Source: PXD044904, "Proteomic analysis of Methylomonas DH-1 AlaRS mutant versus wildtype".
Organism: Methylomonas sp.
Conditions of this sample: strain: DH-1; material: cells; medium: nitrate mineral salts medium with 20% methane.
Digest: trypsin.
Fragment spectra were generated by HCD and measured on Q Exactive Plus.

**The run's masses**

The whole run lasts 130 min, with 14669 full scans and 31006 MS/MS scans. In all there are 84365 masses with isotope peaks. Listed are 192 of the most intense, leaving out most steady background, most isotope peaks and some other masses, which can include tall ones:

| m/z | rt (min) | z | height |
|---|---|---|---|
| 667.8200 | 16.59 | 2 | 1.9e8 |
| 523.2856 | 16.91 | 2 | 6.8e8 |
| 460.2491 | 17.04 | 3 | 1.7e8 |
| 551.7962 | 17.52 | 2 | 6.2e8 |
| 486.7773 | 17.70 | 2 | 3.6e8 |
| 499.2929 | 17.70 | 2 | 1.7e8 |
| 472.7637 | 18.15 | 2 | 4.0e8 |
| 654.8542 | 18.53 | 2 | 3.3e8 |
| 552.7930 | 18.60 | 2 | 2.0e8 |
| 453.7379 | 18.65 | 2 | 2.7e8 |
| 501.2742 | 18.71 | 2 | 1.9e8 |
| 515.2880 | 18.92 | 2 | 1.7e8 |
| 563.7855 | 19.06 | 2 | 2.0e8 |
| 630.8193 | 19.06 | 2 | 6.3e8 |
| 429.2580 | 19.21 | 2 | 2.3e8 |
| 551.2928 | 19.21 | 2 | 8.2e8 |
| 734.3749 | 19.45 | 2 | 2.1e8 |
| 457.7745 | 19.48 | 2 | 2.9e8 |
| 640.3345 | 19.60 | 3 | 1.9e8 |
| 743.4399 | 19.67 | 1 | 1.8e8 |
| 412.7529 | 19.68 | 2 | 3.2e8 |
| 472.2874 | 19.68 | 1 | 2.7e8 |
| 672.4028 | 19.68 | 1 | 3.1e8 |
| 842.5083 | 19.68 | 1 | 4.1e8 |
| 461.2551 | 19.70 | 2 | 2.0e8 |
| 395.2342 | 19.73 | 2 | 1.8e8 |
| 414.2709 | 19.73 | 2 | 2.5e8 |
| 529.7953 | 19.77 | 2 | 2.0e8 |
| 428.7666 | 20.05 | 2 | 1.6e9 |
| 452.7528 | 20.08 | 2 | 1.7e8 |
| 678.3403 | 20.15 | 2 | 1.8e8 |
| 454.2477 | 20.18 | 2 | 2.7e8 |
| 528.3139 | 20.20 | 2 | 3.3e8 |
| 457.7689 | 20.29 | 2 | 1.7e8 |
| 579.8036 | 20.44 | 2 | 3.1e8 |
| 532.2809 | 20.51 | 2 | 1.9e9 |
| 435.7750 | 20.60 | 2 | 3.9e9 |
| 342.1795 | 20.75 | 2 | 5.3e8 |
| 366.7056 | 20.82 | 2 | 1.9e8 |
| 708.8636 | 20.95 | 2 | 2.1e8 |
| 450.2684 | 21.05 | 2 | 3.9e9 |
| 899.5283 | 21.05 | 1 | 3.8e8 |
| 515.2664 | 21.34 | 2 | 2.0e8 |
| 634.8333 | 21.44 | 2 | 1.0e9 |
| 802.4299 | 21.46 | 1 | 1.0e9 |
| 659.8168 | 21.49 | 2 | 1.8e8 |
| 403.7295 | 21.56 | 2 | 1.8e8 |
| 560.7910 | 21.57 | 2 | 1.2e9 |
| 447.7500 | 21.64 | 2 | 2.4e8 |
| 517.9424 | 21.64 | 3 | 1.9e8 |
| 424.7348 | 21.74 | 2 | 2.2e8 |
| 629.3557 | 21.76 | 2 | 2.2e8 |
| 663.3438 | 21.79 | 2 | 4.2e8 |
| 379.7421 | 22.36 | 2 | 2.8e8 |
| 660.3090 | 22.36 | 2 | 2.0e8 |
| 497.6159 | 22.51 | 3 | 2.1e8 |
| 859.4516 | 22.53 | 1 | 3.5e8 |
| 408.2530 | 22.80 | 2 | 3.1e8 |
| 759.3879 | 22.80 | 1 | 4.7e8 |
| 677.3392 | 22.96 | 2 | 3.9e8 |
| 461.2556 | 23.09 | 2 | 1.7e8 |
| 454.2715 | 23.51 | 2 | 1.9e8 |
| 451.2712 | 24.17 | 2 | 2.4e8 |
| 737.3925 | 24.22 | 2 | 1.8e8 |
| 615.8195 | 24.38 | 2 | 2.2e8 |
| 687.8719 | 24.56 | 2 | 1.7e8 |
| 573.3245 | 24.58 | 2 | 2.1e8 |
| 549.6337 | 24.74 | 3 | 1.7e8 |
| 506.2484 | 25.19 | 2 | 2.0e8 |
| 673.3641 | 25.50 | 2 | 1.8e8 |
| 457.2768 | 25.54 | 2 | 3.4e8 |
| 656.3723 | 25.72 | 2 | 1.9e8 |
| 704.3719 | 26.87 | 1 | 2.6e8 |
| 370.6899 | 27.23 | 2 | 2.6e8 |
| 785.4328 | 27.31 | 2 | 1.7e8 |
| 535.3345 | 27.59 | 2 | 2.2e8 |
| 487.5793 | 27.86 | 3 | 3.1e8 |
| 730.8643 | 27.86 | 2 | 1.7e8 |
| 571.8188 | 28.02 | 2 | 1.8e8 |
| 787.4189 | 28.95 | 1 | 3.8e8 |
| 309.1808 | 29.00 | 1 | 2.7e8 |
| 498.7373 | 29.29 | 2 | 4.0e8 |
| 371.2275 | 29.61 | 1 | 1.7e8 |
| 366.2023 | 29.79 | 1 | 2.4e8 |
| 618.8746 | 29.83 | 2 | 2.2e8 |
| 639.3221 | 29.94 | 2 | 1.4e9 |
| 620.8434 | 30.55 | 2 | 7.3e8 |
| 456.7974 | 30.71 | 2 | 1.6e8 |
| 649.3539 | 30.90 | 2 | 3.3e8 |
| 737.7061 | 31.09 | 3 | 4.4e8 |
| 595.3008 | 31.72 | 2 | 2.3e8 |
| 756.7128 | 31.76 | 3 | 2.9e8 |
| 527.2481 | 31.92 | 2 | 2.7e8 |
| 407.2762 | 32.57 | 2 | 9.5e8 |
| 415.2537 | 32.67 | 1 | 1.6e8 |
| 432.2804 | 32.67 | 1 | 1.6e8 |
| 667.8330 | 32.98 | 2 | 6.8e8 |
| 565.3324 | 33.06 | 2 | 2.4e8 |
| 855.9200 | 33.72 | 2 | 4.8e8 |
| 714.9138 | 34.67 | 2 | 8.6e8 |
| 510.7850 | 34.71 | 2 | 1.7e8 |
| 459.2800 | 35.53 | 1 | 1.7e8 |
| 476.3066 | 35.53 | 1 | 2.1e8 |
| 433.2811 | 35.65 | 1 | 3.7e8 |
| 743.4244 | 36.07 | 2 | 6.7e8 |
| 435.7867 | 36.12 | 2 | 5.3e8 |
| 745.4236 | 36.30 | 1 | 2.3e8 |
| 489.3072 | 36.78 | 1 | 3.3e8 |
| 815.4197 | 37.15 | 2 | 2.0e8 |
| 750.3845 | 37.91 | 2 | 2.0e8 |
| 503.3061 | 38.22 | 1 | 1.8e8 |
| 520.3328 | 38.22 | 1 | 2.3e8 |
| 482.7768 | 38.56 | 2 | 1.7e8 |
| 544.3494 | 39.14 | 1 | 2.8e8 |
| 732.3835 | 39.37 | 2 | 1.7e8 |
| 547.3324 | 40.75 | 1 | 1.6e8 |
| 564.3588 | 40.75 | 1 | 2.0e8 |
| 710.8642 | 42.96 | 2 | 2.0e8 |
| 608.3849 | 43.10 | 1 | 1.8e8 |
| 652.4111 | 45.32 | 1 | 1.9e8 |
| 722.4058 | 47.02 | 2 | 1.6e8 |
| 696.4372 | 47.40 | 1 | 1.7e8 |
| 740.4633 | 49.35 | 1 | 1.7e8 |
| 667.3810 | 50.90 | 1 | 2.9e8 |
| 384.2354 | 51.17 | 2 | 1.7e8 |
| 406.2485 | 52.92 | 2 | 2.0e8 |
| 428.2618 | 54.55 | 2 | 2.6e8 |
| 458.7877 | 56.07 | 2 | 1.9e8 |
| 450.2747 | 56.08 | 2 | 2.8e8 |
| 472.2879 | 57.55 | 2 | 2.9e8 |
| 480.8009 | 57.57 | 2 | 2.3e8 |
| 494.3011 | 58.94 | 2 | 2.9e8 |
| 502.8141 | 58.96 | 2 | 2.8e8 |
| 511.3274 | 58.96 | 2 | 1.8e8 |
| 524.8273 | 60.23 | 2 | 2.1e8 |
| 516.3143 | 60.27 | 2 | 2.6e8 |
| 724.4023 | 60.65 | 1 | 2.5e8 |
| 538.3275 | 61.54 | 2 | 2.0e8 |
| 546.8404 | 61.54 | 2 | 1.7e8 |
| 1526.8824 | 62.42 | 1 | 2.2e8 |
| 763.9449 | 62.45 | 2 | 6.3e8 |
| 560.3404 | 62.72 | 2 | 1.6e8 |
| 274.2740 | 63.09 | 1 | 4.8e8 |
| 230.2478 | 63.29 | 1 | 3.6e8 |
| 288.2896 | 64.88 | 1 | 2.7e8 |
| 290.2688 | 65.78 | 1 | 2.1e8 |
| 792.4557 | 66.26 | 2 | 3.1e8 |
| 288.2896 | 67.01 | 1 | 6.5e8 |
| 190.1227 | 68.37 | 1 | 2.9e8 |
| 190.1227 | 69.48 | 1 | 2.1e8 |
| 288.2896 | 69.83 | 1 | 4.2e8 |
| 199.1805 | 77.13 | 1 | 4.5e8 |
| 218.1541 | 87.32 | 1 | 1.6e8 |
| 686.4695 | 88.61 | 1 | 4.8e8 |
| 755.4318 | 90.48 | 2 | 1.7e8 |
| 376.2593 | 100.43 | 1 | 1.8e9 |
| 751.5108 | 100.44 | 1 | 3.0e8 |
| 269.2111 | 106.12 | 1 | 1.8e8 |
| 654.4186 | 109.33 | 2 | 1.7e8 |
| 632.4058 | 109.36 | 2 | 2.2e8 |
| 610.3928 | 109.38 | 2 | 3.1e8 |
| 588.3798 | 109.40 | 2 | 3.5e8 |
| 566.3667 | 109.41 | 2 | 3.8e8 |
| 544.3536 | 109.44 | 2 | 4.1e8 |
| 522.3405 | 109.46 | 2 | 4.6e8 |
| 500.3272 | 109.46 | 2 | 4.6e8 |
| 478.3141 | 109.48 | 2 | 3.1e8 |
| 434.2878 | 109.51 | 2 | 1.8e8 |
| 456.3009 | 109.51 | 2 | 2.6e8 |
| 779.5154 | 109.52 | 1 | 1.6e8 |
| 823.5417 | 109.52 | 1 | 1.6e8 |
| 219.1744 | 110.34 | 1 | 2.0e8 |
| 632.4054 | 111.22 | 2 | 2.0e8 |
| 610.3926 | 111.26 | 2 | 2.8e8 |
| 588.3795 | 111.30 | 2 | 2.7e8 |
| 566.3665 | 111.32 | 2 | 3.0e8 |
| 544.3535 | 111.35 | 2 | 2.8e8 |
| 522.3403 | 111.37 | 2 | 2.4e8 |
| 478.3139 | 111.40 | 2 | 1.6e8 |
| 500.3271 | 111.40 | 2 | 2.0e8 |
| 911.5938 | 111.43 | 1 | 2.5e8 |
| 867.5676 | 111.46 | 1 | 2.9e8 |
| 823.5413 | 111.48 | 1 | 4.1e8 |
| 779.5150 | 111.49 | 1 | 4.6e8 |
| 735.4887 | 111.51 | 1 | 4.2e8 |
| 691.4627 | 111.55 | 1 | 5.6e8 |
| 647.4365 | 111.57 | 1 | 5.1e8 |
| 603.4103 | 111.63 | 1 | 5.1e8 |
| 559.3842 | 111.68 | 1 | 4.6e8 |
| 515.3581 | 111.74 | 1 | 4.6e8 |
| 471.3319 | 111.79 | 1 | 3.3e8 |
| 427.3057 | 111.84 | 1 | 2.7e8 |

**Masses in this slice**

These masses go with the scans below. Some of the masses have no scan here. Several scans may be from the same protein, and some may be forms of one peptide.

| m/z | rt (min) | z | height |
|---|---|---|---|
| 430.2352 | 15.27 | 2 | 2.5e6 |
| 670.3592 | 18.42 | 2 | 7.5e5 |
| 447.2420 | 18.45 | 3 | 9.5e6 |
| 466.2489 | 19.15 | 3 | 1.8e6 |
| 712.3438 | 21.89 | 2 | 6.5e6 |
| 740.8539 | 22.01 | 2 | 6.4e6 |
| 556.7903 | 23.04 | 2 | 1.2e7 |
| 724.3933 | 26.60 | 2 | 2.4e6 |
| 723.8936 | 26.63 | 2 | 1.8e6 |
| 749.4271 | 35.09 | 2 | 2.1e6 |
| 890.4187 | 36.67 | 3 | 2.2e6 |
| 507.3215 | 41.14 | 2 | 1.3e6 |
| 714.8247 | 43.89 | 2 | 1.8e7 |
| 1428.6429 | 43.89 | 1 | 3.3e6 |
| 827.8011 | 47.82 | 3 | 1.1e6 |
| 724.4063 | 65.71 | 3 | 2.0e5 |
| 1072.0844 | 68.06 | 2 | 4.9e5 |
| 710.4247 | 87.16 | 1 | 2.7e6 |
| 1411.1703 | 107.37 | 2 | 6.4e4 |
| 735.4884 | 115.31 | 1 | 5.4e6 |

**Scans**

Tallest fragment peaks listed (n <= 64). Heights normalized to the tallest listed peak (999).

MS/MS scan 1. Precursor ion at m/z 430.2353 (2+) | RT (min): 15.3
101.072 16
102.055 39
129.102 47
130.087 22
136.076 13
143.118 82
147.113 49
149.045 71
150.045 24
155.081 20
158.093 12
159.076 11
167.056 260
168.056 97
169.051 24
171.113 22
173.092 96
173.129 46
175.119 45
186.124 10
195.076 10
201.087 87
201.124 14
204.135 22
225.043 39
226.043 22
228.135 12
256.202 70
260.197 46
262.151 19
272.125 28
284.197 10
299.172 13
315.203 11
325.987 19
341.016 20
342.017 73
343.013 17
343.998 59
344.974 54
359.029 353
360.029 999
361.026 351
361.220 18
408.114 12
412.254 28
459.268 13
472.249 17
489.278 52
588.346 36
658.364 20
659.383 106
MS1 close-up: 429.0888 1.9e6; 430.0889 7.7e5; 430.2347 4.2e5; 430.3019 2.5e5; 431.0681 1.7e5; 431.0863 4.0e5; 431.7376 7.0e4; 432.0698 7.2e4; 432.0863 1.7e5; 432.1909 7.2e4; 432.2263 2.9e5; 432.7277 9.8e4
What each peak is: 659.383: y6 | 173.092: a2 | 201.087: b2 | 489.278: y4 | 175.119: y1 | 102.055: immonium E | 588.346: y5 | 272.125: b3 | 262.151: y2 | 361.220: y3 | 472.249: y4-NH3 | 101.072: immonium Q | 158.093: y1-NH3
Best match: AEAVQVSR
Confidence in the match: 90%

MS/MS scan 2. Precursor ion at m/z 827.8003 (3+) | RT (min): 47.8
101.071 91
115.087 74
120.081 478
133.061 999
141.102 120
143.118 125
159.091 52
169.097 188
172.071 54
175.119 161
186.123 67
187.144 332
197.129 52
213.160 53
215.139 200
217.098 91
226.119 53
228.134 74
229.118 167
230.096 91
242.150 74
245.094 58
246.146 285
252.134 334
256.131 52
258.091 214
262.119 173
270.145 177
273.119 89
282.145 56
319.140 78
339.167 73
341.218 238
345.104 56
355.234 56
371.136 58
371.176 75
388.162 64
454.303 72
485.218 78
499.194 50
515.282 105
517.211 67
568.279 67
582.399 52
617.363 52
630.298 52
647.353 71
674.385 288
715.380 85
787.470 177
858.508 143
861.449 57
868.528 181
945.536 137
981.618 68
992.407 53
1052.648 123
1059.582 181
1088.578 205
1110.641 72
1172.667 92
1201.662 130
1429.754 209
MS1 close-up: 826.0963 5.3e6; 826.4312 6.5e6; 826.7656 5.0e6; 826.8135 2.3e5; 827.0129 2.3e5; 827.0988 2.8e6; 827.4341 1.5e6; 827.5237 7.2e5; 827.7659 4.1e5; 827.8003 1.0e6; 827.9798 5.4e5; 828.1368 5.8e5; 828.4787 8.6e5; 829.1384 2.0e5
What each peak is: 674.385: y6 | 1429.754: y13 | 1059.582: y10 | 868.528: b9 | 787.470: y7 | 175.119: y1 | 858.508: y8 | 945.536: y9 | 1052.648: b11 | 1172.667: y11 | 273.119: int(NSA) | 715.380: y13++ | 485.218: int(PC[+57.0215]LN) | 371.176: int(PC[+57.0215]L) | 242.150: int(GLA) | 228.134: int(GGL) | 981.618: b10 | 186.123: b1 | 582.399: b5 | 617.363: y5
Best match: [+57.0215]-KVAILTAGGLAPC[+57.0215]LNSAIGSLIER
Confidence in the match: 80%
Other contenders: K[+57.0215]VAILTAGGLAPC[+57.0215]LNSAIGSLIER (confidence 10%)
The site of the modification is ambiguous.

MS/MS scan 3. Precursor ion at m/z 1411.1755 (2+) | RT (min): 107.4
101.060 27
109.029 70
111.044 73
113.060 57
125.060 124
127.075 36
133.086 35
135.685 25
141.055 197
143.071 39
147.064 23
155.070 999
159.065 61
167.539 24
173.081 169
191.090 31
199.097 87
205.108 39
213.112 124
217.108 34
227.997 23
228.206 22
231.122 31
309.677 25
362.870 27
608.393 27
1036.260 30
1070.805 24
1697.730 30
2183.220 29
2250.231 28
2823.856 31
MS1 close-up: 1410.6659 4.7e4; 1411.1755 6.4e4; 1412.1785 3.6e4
What each peak is: -
Best match: none found

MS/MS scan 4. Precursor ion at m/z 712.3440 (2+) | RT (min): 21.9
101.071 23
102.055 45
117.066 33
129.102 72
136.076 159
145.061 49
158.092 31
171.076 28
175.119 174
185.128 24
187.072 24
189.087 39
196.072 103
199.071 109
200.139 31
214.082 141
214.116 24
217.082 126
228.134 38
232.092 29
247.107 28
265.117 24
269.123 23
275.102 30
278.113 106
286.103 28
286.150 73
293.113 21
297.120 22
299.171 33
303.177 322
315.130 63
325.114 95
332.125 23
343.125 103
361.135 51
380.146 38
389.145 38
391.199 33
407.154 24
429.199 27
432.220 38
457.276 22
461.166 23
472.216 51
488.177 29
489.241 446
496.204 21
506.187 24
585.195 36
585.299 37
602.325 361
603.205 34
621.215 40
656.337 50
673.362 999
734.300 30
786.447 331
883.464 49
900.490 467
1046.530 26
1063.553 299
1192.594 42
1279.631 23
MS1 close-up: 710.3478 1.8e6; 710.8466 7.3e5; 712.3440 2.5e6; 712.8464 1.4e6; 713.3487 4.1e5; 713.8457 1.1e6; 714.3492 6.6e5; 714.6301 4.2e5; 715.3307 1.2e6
What each peak is: 673.362: y6 | 900.490: y8 | 489.241: y4 | 602.325: y5 | 786.447: y7 | 303.177: y2 | 1063.553: y9 | 175.119: y1 | 136.076: immonium Y | 214.082: b3-H2O | 217.082: int(SE) | 199.071: int(SE-H2O) | 278.113: int(YN) | 343.125: b4-H2O | 286.150: y2-NH3 | 315.130: int(GEQ) | 472.216: y4-NH3 | 361.135: b4 | 656.337: y6-NH3 | 145.061: b2 | 883.464: y8-NH3 | 102.055: immonium E | 1192.594: y10 | 621.215: b6-NH3 | 189.087: int(SE-CO) | 432.220: y3 | 228.134: int(NI) | 380.146: int(SEY) | 389.145: int(EYN-H2O) | 585.299: y5-NH3 | 117.066: a2 | 299.171: int(NIA) | 391.199: int(YNI) | 158.092: y1-NH3 | 200.139: int(NI-CO) | 275.102: int(EY-H2O) | 734.300: b7-NH3 | 232.092: b3 | 1046.530: y9-NH3 | 187.072: int(GE) | 506.187: b5-H2O | 185.128: int(IA) | 265.117: int(EY-CO) | 407.154: int(EYN) | 1279.631: y11 | 101.071: immonium Q | 297.120: int(GEQ-H2O) | 293.113: int(EY)
Best match: GSSEYNIALGEQR
Confidence in the match: 99%

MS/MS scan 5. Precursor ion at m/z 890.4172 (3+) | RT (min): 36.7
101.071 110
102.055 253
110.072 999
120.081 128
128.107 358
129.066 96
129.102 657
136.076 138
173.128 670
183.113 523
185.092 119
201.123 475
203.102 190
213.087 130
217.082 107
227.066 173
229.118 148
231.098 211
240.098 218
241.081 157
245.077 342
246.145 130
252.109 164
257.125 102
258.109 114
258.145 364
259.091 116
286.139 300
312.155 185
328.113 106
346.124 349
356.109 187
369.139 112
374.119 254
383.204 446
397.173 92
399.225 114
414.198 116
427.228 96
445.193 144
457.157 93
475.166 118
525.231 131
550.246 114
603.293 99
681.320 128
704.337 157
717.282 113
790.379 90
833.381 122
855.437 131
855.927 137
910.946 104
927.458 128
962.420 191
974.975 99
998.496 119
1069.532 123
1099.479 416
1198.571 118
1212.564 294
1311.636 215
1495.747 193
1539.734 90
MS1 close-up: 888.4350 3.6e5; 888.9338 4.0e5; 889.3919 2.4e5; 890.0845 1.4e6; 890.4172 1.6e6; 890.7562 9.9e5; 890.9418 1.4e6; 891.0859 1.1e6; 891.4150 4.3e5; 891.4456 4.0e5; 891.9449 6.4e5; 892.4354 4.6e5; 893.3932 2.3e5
What each peak is: 110.072: immonium H | 173.128: a2 | 183.113: b2-H2O | 201.123: b2 | 383.204: y3 | 1099.479: y9 | 346.124: int(TED) | 245.077: int(ED) | 286.139: int(GLD) | 1212.564: y10 | 374.119: int(EDE) | 102.055: immonium E | 240.098: int(EQ-H2O) | 1311.636: y11 | 231.098: int(TE) | 962.420: y8 | 203.102: int(TE-CO) | 356.109: int(EDE-H2O) | 312.155: b3-H2O | 227.066: int(ED-H2O) | 252.109: int(HN) | 704.337: y6 | 241.081: int(EE-H2O) | 229.118: y2-NH3 | 445.193: b4 | 136.076: immonium Y | 855.437: y15++ | 213.087: int(TE-H2O) | 246.145: y2 | 833.381: y7 | 475.166: int(TEDE) | 414.198: int(QGLD) | 259.091: int(EE) | 399.225: int(GLDI) | 258.109: int(EQ) | 550.246: y9++ | 101.071: immonium Q | 217.082: int(ED-CO) | 328.113: int(TED-H2O) | 910.946: y16-NH3++ | 257.125: int(QQ) | 603.293: y5 | 974.975: y17-NH3++ | 427.228: int(QQGL) | 1539.734: y13
Best match: VTEDEEQQGLDIVLHEETGYHNL isolated at M+1
Confidence in the match: 98%

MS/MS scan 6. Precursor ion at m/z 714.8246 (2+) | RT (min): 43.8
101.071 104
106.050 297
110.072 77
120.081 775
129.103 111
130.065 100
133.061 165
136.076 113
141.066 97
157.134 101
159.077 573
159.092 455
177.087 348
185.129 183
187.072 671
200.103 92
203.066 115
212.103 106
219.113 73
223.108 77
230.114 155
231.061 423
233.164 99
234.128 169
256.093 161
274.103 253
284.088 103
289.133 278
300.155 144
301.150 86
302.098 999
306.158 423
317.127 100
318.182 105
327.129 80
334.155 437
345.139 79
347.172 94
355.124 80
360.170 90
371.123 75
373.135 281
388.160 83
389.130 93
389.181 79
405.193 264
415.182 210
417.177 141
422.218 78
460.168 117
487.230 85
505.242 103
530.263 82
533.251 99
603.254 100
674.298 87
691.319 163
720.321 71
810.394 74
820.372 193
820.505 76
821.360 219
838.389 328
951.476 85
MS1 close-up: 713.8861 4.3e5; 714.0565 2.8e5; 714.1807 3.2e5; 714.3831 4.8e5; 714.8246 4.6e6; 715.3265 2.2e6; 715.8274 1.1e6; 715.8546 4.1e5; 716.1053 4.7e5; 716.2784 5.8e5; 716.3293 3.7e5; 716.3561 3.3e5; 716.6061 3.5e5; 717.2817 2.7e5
What each peak is: 302.098: int(ADD) | 120.081: immonium F | 187.072: int(AD) | 159.077: y2-H2O | 159.092: immonium W | 334.155: b2 | 231.061: int(DD) | 306.158: a2 | 177.087: y2 | 838.389: b7 | 106.050: y1 | 373.135: int(ADDA) | 405.193: b3 | 274.103: y3-H2O | 821.360: b7-NH3 | 415.182: int(IADD) | 820.372: b7-H2O | 185.129: int(IA) | 691.319: b6 | 230.114: int(QT) | 300.155: int(IAD) | 460.168: y5-H2O | 203.066: int(DD-CO) | 212.103: int(QT-H2O) | 318.182: int(GFI) | 101.071: immonium Q | 157.134: int(IA-CO) | 533.251: b4 | 347.172: int(FAQ) | 389.130: y4-H2O | 200.103: int(AQ) | 674.298: b6-NH3 | 301.150: int(AQT) | 951.476: b8 | 810.394: a7 | 219.113: int(FA) | 720.321: y7-H2O
Best match: WFAQTGFIADDAS
Confidence in the match: 99%

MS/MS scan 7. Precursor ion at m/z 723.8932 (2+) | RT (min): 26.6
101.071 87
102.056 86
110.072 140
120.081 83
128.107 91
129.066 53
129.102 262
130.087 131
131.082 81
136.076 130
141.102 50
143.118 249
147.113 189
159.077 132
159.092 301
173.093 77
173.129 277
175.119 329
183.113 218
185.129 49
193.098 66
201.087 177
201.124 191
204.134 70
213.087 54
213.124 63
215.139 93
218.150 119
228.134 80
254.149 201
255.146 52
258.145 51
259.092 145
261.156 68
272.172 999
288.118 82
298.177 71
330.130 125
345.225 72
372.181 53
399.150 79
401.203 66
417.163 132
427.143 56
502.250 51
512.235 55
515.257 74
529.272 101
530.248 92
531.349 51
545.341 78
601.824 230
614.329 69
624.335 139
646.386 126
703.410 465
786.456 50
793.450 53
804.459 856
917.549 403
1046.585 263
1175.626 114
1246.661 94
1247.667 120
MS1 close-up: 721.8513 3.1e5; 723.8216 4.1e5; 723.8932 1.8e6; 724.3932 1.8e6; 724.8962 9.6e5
What each peak is: 804.459: y8 | 703.410: y7 | 917.549: y9 | 175.119: y1 | 173.129: a2 | 1046.585: y10 | 183.113: b2-H2O | 254.149: b3-H2O | 201.124: b2 | 201.087: int(AE) | 259.092: int(EE) | 159.077: int(SA) | 417.163: int(SAEE) | 646.386: y6 | 330.130: int(AEE) | 1247.667: y12 iso1 | 1175.626: y11 | 1246.661: y12 | 215.139: int(IT) | 530.248: b5 | 102.056: immonium E | 288.118: int(SAE) | 131.082: int(SA-CO) | 545.341: y5 | 173.093: int(AE-CO) | 345.225: y3 | 401.203: b4 | 512.235: b5-H2O | 502.250: a5
Best match: LSAEEITGTTVAVR
Confidence in the match: 99%

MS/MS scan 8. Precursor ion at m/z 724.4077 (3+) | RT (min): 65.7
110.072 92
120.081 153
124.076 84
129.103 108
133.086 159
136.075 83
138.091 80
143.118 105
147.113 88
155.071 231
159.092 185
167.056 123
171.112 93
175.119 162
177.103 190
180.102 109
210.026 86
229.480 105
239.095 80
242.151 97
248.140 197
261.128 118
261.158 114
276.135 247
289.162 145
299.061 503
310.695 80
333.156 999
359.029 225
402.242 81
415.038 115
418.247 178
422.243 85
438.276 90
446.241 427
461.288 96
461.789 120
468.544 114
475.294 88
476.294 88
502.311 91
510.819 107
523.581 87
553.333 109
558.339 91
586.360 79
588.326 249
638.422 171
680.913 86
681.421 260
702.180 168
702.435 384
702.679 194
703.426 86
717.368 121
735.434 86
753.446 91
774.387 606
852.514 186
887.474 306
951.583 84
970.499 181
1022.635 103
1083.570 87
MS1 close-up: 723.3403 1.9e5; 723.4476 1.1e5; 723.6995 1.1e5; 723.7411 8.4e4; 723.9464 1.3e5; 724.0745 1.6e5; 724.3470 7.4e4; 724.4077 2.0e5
What each peak is: 774.387: y6 | 887.474: y7 | 588.326: y4 | 852.514: b9 | 159.092: immonium W | 175.119: y1 | 289.162: y2 | 717.368: y5 | 553.333: b6 | 1022.635: b11 | 242.151: int(IGA) | 753.446: b8 | 735.434: b8-H2O | 951.583: b10 | 402.242: y3
Best match: LPIGATLSVVALM[+15.9949]IGEWINR isolated at M+2
Confidence in the match: 35%
Other contenders: LPIGATISVVALM[+15.9949]IGEWINR isolated at M+2 (confidence 30%); LPIGATISVVALM[+15.9949]LGEWINR isolated at M+2 (confidence 30%)
These differ only by I and L, which have the same mass.

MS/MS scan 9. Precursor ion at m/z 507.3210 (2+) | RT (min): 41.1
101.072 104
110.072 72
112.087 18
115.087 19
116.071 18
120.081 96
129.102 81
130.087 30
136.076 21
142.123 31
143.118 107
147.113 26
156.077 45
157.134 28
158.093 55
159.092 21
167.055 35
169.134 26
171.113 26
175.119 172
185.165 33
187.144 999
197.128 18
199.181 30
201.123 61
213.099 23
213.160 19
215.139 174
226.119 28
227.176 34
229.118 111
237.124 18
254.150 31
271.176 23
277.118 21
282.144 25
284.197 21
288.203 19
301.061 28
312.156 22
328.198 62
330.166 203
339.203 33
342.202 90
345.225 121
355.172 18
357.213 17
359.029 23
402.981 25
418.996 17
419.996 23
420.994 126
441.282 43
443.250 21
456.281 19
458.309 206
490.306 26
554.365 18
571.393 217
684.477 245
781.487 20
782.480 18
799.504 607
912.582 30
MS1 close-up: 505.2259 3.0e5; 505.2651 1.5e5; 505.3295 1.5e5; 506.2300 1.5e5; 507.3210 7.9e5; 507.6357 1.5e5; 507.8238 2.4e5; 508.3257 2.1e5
What each peak is: 187.144: a2 | 799.504: y7 | 684.477: y6 | 571.393: y5 | 458.309: y4 | 330.166: b3 | 215.139: b2 | 175.119: y1 | 345.225: y3 | 229.118: int(LD) | 143.118: int(IG-CO) | 342.202: int(LDL) | 328.198: y3-NH3 | 201.123: int(LD-CO) | 158.093: y1-NH3 | 441.282: y4-NH3 | 227.176: int(LL) | 199.181: int(LL-CO) | 912.582: y8 | 171.113: int(IG) | 271.176: y2-NH3 | 312.156: b3-H2O | 443.250: b4 | 284.197: int(LIG) | 781.487: y7-H2O | 288.203: y2 | 782.480: y7-NH3 | 197.128: b2-H2O | 112.087: immonium R-NH3 | 554.365: y5-NH3
Best match: TLDLLIGLR
Confidence in the match: 99%

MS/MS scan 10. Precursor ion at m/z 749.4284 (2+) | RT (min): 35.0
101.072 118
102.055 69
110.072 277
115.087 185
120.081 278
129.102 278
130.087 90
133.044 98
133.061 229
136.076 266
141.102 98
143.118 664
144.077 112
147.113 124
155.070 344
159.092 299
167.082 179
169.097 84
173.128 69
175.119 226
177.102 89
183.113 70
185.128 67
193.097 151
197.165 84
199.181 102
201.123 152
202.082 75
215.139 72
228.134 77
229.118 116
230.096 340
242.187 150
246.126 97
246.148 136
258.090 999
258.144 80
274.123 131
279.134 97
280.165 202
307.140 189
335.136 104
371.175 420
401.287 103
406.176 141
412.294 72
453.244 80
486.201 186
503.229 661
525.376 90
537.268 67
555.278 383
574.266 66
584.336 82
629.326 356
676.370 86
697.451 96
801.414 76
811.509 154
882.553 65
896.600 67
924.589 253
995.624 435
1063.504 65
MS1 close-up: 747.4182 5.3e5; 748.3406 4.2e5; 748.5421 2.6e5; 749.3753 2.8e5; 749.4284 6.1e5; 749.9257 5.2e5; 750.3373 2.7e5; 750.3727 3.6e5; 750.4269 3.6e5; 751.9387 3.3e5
What each peak is: 503.229: y4 | 995.624: b11 | 371.175: int(PC[+57.0215]L) | 924.589: b10 | 133.061: y1 | 486.201: y4-NH3 | 811.509: b9 | 406.176: y3 | 246.148: y2 | 229.118: y2-NH3 | 133.044: immonium C(cam) | 525.376: b5 | 228.134: y2-H2O | 412.294: b4 | 574.266: y5
Best match: KVAILTAGGLAPC[+57.0215]LN
Confidence in the match: 99%

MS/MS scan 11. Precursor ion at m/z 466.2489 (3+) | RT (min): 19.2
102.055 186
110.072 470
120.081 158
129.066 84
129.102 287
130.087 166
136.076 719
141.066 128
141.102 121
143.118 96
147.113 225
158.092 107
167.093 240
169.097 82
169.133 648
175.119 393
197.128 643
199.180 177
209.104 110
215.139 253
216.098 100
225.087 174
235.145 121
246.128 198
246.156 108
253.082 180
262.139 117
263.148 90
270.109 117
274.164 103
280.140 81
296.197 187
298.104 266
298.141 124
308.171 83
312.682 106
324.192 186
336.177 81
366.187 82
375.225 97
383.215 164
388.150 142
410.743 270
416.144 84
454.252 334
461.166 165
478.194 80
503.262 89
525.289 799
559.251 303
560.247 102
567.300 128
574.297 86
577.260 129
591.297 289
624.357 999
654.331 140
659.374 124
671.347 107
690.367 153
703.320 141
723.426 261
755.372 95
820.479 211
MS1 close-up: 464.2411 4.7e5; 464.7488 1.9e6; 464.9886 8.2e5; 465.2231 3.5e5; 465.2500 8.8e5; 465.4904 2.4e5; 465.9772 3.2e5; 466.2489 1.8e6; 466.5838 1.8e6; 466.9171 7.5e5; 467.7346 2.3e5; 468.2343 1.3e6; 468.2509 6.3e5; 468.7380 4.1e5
What each peak is: 624.357: y6 | 525.289: y5 | 136.076: immonium Y | 169.133: int(VP-CO) | 197.128: int(VP) | 110.072: immonium H | 175.119: y1 | 454.252: y4 | 559.251: b4-H2O | 410.743: y8++ | 298.104: b2-NH3 | 723.426: y7 | 820.479: y8 | 296.197: int(VPV) | 461.166: b3-NH3 | 383.215: y3 | 577.260: b4 | 209.104: int(AH) | 246.156: y2 | 158.092: y1-NH3 | 312.682: y6++ | 755.372: b6-H2O | 263.148: y5++ | 366.187: y3-NH3 | 280.140: int(AAH) | 478.194: b3
Best match: QE[+57.0215]YVPVVAAHAR
Confidence in the match: 55%
Other contenders: [+57.0215]-QEYVPVVAAHAR (confidence 15%); something else (confidence 30%)
The site of the modification is ambiguous.

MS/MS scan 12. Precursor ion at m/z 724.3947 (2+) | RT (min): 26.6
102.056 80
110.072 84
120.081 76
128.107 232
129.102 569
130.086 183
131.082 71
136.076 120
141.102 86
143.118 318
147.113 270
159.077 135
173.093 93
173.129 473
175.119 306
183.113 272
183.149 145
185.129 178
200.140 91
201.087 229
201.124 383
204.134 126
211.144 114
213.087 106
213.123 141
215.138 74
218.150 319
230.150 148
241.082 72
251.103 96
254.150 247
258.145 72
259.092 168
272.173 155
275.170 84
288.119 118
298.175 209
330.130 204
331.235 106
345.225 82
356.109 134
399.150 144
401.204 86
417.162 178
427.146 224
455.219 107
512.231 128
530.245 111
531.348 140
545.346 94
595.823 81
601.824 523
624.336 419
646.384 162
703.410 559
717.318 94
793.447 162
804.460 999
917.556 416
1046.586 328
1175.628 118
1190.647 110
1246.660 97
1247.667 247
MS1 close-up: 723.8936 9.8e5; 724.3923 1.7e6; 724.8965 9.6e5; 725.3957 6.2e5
What each peak is: 804.460: y8 | 703.410: y7 | 173.129: a2 | 201.124: b2 | 1046.586: y10 | 175.119: y1 | 183.113: b2-H2O | 1247.667: y12 iso1 | 254.150: b3-H2O | 330.130: int(AEE) | 417.162: int(SAEE) | 646.384: y6 | 512.231: b5-H2O | 1175.628: y11 | 288.119: int(SAE) | 530.245: b5 | 1246.660: y12 | 545.346: y5 | 401.204: b4 | 345.225: y3 | 102.056: immonium E
Best match: LSAEEITGTTVAVR isolated at M+1
Confidence in the match: 99%

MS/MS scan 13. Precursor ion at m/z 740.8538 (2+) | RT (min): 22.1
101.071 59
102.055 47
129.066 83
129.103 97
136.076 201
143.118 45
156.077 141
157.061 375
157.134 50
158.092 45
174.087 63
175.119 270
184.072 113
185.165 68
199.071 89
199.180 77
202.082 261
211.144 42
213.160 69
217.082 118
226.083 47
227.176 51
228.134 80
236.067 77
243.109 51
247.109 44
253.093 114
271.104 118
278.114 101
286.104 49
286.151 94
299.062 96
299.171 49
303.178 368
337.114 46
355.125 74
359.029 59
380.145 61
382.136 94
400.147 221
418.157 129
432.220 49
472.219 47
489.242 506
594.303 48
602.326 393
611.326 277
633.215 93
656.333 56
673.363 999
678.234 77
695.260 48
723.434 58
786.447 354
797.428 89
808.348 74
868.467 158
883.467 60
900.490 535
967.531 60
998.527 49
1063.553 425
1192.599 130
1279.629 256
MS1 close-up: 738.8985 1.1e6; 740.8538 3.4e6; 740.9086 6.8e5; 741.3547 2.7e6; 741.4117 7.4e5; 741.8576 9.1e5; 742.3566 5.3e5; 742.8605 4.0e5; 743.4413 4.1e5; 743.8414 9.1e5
Relative to scan 4, this peptide measures about 57.02 Da heavier. Shared peaks include that scan's y4, y5, y6, y7, y8, y9, y10 and y11. Moved by the same mass: scan 4's b2 to 202.082, b4 to 418.157.
What each peak is: 673.363: y6 | 900.490: y8 | 489.242: y4 | 1063.553: y9 | 602.326: y5 | 303.178: y2 | 786.447: y7 | 175.119: y1 | 202.082: b2 | 1279.629: y11 | 400.147: b4-H2O | 136.076: immonium Y | 1192.599: y10 | 418.157: b4 | 271.104: b3-H2O | 217.082: int(SE) | 184.072: b2-H2O | 278.114: int(YN) | 286.151: y2-NH3 | 199.071: int(SE-H2O) | 228.134: int(NI) | 678.234: b6-NH3 | 808.348: b7 | 174.087: a2 | 380.145: int(SEY) | 883.467: y8-NH3 | 101.071: immonium Q | 656.333: y6-NH3 | 299.171: int(NIA) | 432.220: y3 | 695.260: b6 | 472.219: y4-NH3 | 102.055: immonium E | 158.092: y1-NH3
Best match: [+57.0215]-GSSEYNIALGEQR
Confidence in the match: 70%
Other contenders: something else (confidence 30%)

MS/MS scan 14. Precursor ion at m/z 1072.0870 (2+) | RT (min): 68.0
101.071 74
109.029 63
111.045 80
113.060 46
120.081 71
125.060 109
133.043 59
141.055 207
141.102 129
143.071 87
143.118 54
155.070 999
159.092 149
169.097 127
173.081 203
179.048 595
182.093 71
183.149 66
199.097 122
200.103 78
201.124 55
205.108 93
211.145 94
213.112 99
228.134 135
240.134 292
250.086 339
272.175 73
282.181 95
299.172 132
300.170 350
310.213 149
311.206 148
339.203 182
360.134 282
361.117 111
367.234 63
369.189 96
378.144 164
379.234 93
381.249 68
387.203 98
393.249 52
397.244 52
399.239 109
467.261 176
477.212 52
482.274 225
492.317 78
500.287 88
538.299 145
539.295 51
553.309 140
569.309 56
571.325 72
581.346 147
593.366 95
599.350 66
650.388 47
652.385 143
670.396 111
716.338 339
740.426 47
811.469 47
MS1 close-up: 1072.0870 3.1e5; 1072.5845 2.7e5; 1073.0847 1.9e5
What each peak is: 179.048: y1 | 300.170: b2 | 250.086: y2 | 716.338: y7 | 240.134: int(PAA) | 360.134: y3-H2O | 482.274: b4-H2O | 339.203: int(PAAV) | 467.261: int(PAAVQ) | 378.144: y3 | 159.092: immonium W | 310.213: int(PIV) | 581.346: b5-H2O | 538.299: int(PAAVQA) | 652.385: b6-H2O | 299.172: int(AVQ) | 670.396: b6 | 361.117: y3-NH3 | 399.239: b3 | 387.203: int(WVT) | 369.189: int(WVT-H2O) | 282.181: int(API) | 500.287: b4 | 101.071: immonium Q | 272.175: a2 | 120.081: immonium F | 381.249: int(VAPI) | 599.350: b5 | 133.043: immonium C(cam) | 477.212: y4 | 397.244: int(PIVS)
Best match: LWVTVAPIVSITFPAAVQAC[+57.0215]
Confidence in the match: 99%

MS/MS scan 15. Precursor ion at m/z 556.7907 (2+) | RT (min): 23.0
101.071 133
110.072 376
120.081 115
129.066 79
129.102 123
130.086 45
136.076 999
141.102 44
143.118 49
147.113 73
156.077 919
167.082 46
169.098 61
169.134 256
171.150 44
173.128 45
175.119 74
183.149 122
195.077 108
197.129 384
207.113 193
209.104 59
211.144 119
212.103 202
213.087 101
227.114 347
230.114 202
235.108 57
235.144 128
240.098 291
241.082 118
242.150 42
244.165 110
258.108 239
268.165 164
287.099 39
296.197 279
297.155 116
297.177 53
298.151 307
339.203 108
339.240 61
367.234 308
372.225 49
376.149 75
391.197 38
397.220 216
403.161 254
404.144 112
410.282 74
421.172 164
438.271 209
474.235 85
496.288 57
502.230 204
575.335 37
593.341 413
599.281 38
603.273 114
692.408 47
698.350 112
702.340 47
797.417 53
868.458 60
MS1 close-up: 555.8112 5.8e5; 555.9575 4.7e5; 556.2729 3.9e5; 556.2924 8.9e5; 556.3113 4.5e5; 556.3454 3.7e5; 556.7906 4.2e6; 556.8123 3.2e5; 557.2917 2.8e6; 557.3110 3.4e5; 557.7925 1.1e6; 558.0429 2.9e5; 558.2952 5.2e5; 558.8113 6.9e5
What each peak is: 136.076: immonium Y | 156.077: y1 | 593.341: y6 | 197.129: int(VP) | 110.072: immonium H | 227.114: y2 | 367.234: int(PVVA) | 298.151: y3 | 240.098: b2-H2O | 296.197: int(VPV) | 169.134: int(VP-CO) | 403.161: b3-H2O | 258.108: b2 | 397.220: y4 | 438.271: int(PVVAA) | 502.230: b4-H2O | 230.114: a2 | 421.172: b3 | 101.071: a1 | 241.082: b2-NH3 | 698.350: b6-H2O | 404.144: b3-NH3 | 868.458: b8-H2O | 209.104: y2-H2O | 496.288: y5 | 297.177: y6++ | 797.417: b7-H2O | 692.408: y7 | 242.150: int(VAA) | 599.281: b5-H2O
Best match: QEYVPVVAAH
Confidence in the match: 99%

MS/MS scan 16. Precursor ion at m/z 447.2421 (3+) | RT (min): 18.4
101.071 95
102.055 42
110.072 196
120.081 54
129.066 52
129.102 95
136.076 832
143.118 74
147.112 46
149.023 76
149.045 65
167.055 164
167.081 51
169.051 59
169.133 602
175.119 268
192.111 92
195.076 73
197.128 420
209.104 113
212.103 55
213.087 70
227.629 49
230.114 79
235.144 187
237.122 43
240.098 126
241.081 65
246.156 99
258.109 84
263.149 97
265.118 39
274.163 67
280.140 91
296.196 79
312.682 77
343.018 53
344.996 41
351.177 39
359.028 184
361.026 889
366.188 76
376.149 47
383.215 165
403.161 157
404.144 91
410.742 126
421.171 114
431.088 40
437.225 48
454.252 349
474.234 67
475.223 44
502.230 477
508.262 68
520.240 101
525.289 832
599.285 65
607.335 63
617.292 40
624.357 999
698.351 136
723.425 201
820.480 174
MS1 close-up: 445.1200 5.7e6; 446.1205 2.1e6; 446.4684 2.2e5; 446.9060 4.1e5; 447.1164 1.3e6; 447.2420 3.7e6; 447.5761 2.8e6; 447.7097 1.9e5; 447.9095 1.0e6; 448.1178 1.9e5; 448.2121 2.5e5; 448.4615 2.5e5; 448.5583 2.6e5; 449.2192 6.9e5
Relative to scan 15, the neutral mass is about 227.14 Da heavier. Shared peaks include scan 15's b2 and b3. Moved by the same mass: that scan's y1 to 383.215 (y3 here), y2 to 454.252 (y4 here), y3 to 525.289 (y5 here), y4 to 624.357 (y6 here), y5 to 723.425 (y7 here).
What each peak is: 624.357: y6 | 525.289: y5 | 136.076: immonium Y | 169.133: int(VP-CO) | 502.230: b4-H2O | 197.128: int(VP) | 454.252: y4 | 175.119: y1 | 723.425: y7 | 110.072: immonium H | 820.480: y8 | 383.215: y3 | 403.161: b3-H2O | 698.351: b6-H2O | 240.098: b2-H2O | 410.742: y8++ | 421.171: b3 | 209.104: int(AH) | 520.240: b4 | 246.156: y2 | 263.149: y5++ | 101.071: a1 | 192.111: y3++ | 404.144: b3-NH3 | 280.140: int(AAH) | 258.109: b2 | 296.196: int(VPV) | 230.114: a2 | 312.682: y6++ | 366.188: y3-NH3 | 508.262: y5-NH3 | 599.285: b5-H2O | 241.081: b2-NH3 | 607.335: y6-NH3 | 227.629: y4++ | 437.225: y4-NH3 | 102.055: immonium E | 617.292: b5 | 351.177: int(AAHA)
Best match: QEYVPVVAAHAR
Confidence in the match: 99%

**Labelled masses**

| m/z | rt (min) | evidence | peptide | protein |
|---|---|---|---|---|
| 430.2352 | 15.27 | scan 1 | AEAVQVSR | Methane monooxygenase/ammonia monooxygenase subunit A (A0A291IPB0) |
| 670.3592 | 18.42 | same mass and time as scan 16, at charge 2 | QEYVPVVAAHAR | pal |
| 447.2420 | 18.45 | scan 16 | QEYVPVVAAHAR | pal |
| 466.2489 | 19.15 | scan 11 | QE[+57.0215]YVPVVAAHAR (uncertain) | pal, if the peptide is right |
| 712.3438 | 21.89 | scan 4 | GSSEYNIALGEQR | pal |
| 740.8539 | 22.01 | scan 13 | [+57.0215]-GSSEYNIALGEQR (uncertain) | pal, if the peptide is right |
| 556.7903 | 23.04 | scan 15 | QEYVPVVAAH | pal |
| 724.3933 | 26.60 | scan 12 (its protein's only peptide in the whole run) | LSAEEITGTTVAVR isolated at M+1 | Chemotaxis protein (A0A291IEJ4) (rests on one peptide) |
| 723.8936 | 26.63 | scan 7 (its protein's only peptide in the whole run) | LSAEEITGTTVAVR | Chemotaxis protein (A0A291IEJ4) (rests on one peptide) |
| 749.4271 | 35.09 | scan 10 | KVAILTAGGLAPC[+57.0215]LN | pfp |
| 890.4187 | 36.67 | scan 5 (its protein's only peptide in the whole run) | VTEDEEQQGLDIVLHEETGYHNL isolated at M+1 | Ammonium transporter (A0AA91DG22) (rests on one peptide) |
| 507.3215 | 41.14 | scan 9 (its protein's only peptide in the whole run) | TLDLLIGLR | Ammonium transporter (A0AA91DG22) (rests on one peptide) |
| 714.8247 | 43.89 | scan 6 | WFAQTGFIADDAS | Methane monooxygenase/ammonia monooxygenase subunit A (A0A291IPB0) |
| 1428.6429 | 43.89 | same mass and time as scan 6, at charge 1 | WFAQTGFIADDAS | Methane monooxygenase/ammonia monooxygenase subunit A (A0A291IPB0) |
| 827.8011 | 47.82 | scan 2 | [+57.0215]-KVAILTAGGLAPC[+57.0215]LNSAIGSLIER (site uncertain) | pfp |
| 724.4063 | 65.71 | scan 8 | LPIGATLSVVALM[+15.9949]IGEWINR isolated at M+2 (I or L uncertain) | Methane monooxygenase/ammonia monooxygenase subunit A (A0A291IPB0) |
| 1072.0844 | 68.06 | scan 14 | LWVTVAPIVSITFPAAVQAC[+57.0215] | Methane monooxygenase/ammonia monooxygenase subunit A (A0A291IPB0) |
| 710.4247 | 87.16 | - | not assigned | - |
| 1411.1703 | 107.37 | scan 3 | not assigned | - |
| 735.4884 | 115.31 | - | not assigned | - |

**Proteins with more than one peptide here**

- Scans 1, 6, 8 and 14: 4 peptides of Methane monooxygenase/ammonia monooxygenase subunit A (A1356_09485, A0A291IPB0, Methylomonas koyamae). These scans cover residues 12-19, 59-78, 85-104 and 237-249 of its 249 residues.
- Scans 2 and 10: 2 peptides of Pyrophosphate--fructose 6-phosphate 1-phosphotransferase (pfp, A0A177MYZ0, Methylomonas koyamae). These scans cover residues 6-29 of its 409 residues.
- Scans 4, 15 and 16: 3 peptides of Peptidoglycan-associated lipoprotein (pal, A0A177LUZ7, Methylomonas methanica). These scans cover residues 97-108 and 128-140 of its 189 residues. Scans 11 and 13 may belong here too.
- Scans 5 and 9: 2 peptides of Ammonium transporter (A1356_04335, A0AA91DG22, Methylomonas koyamae). These scans cover residues 399-430 of its 430 residues.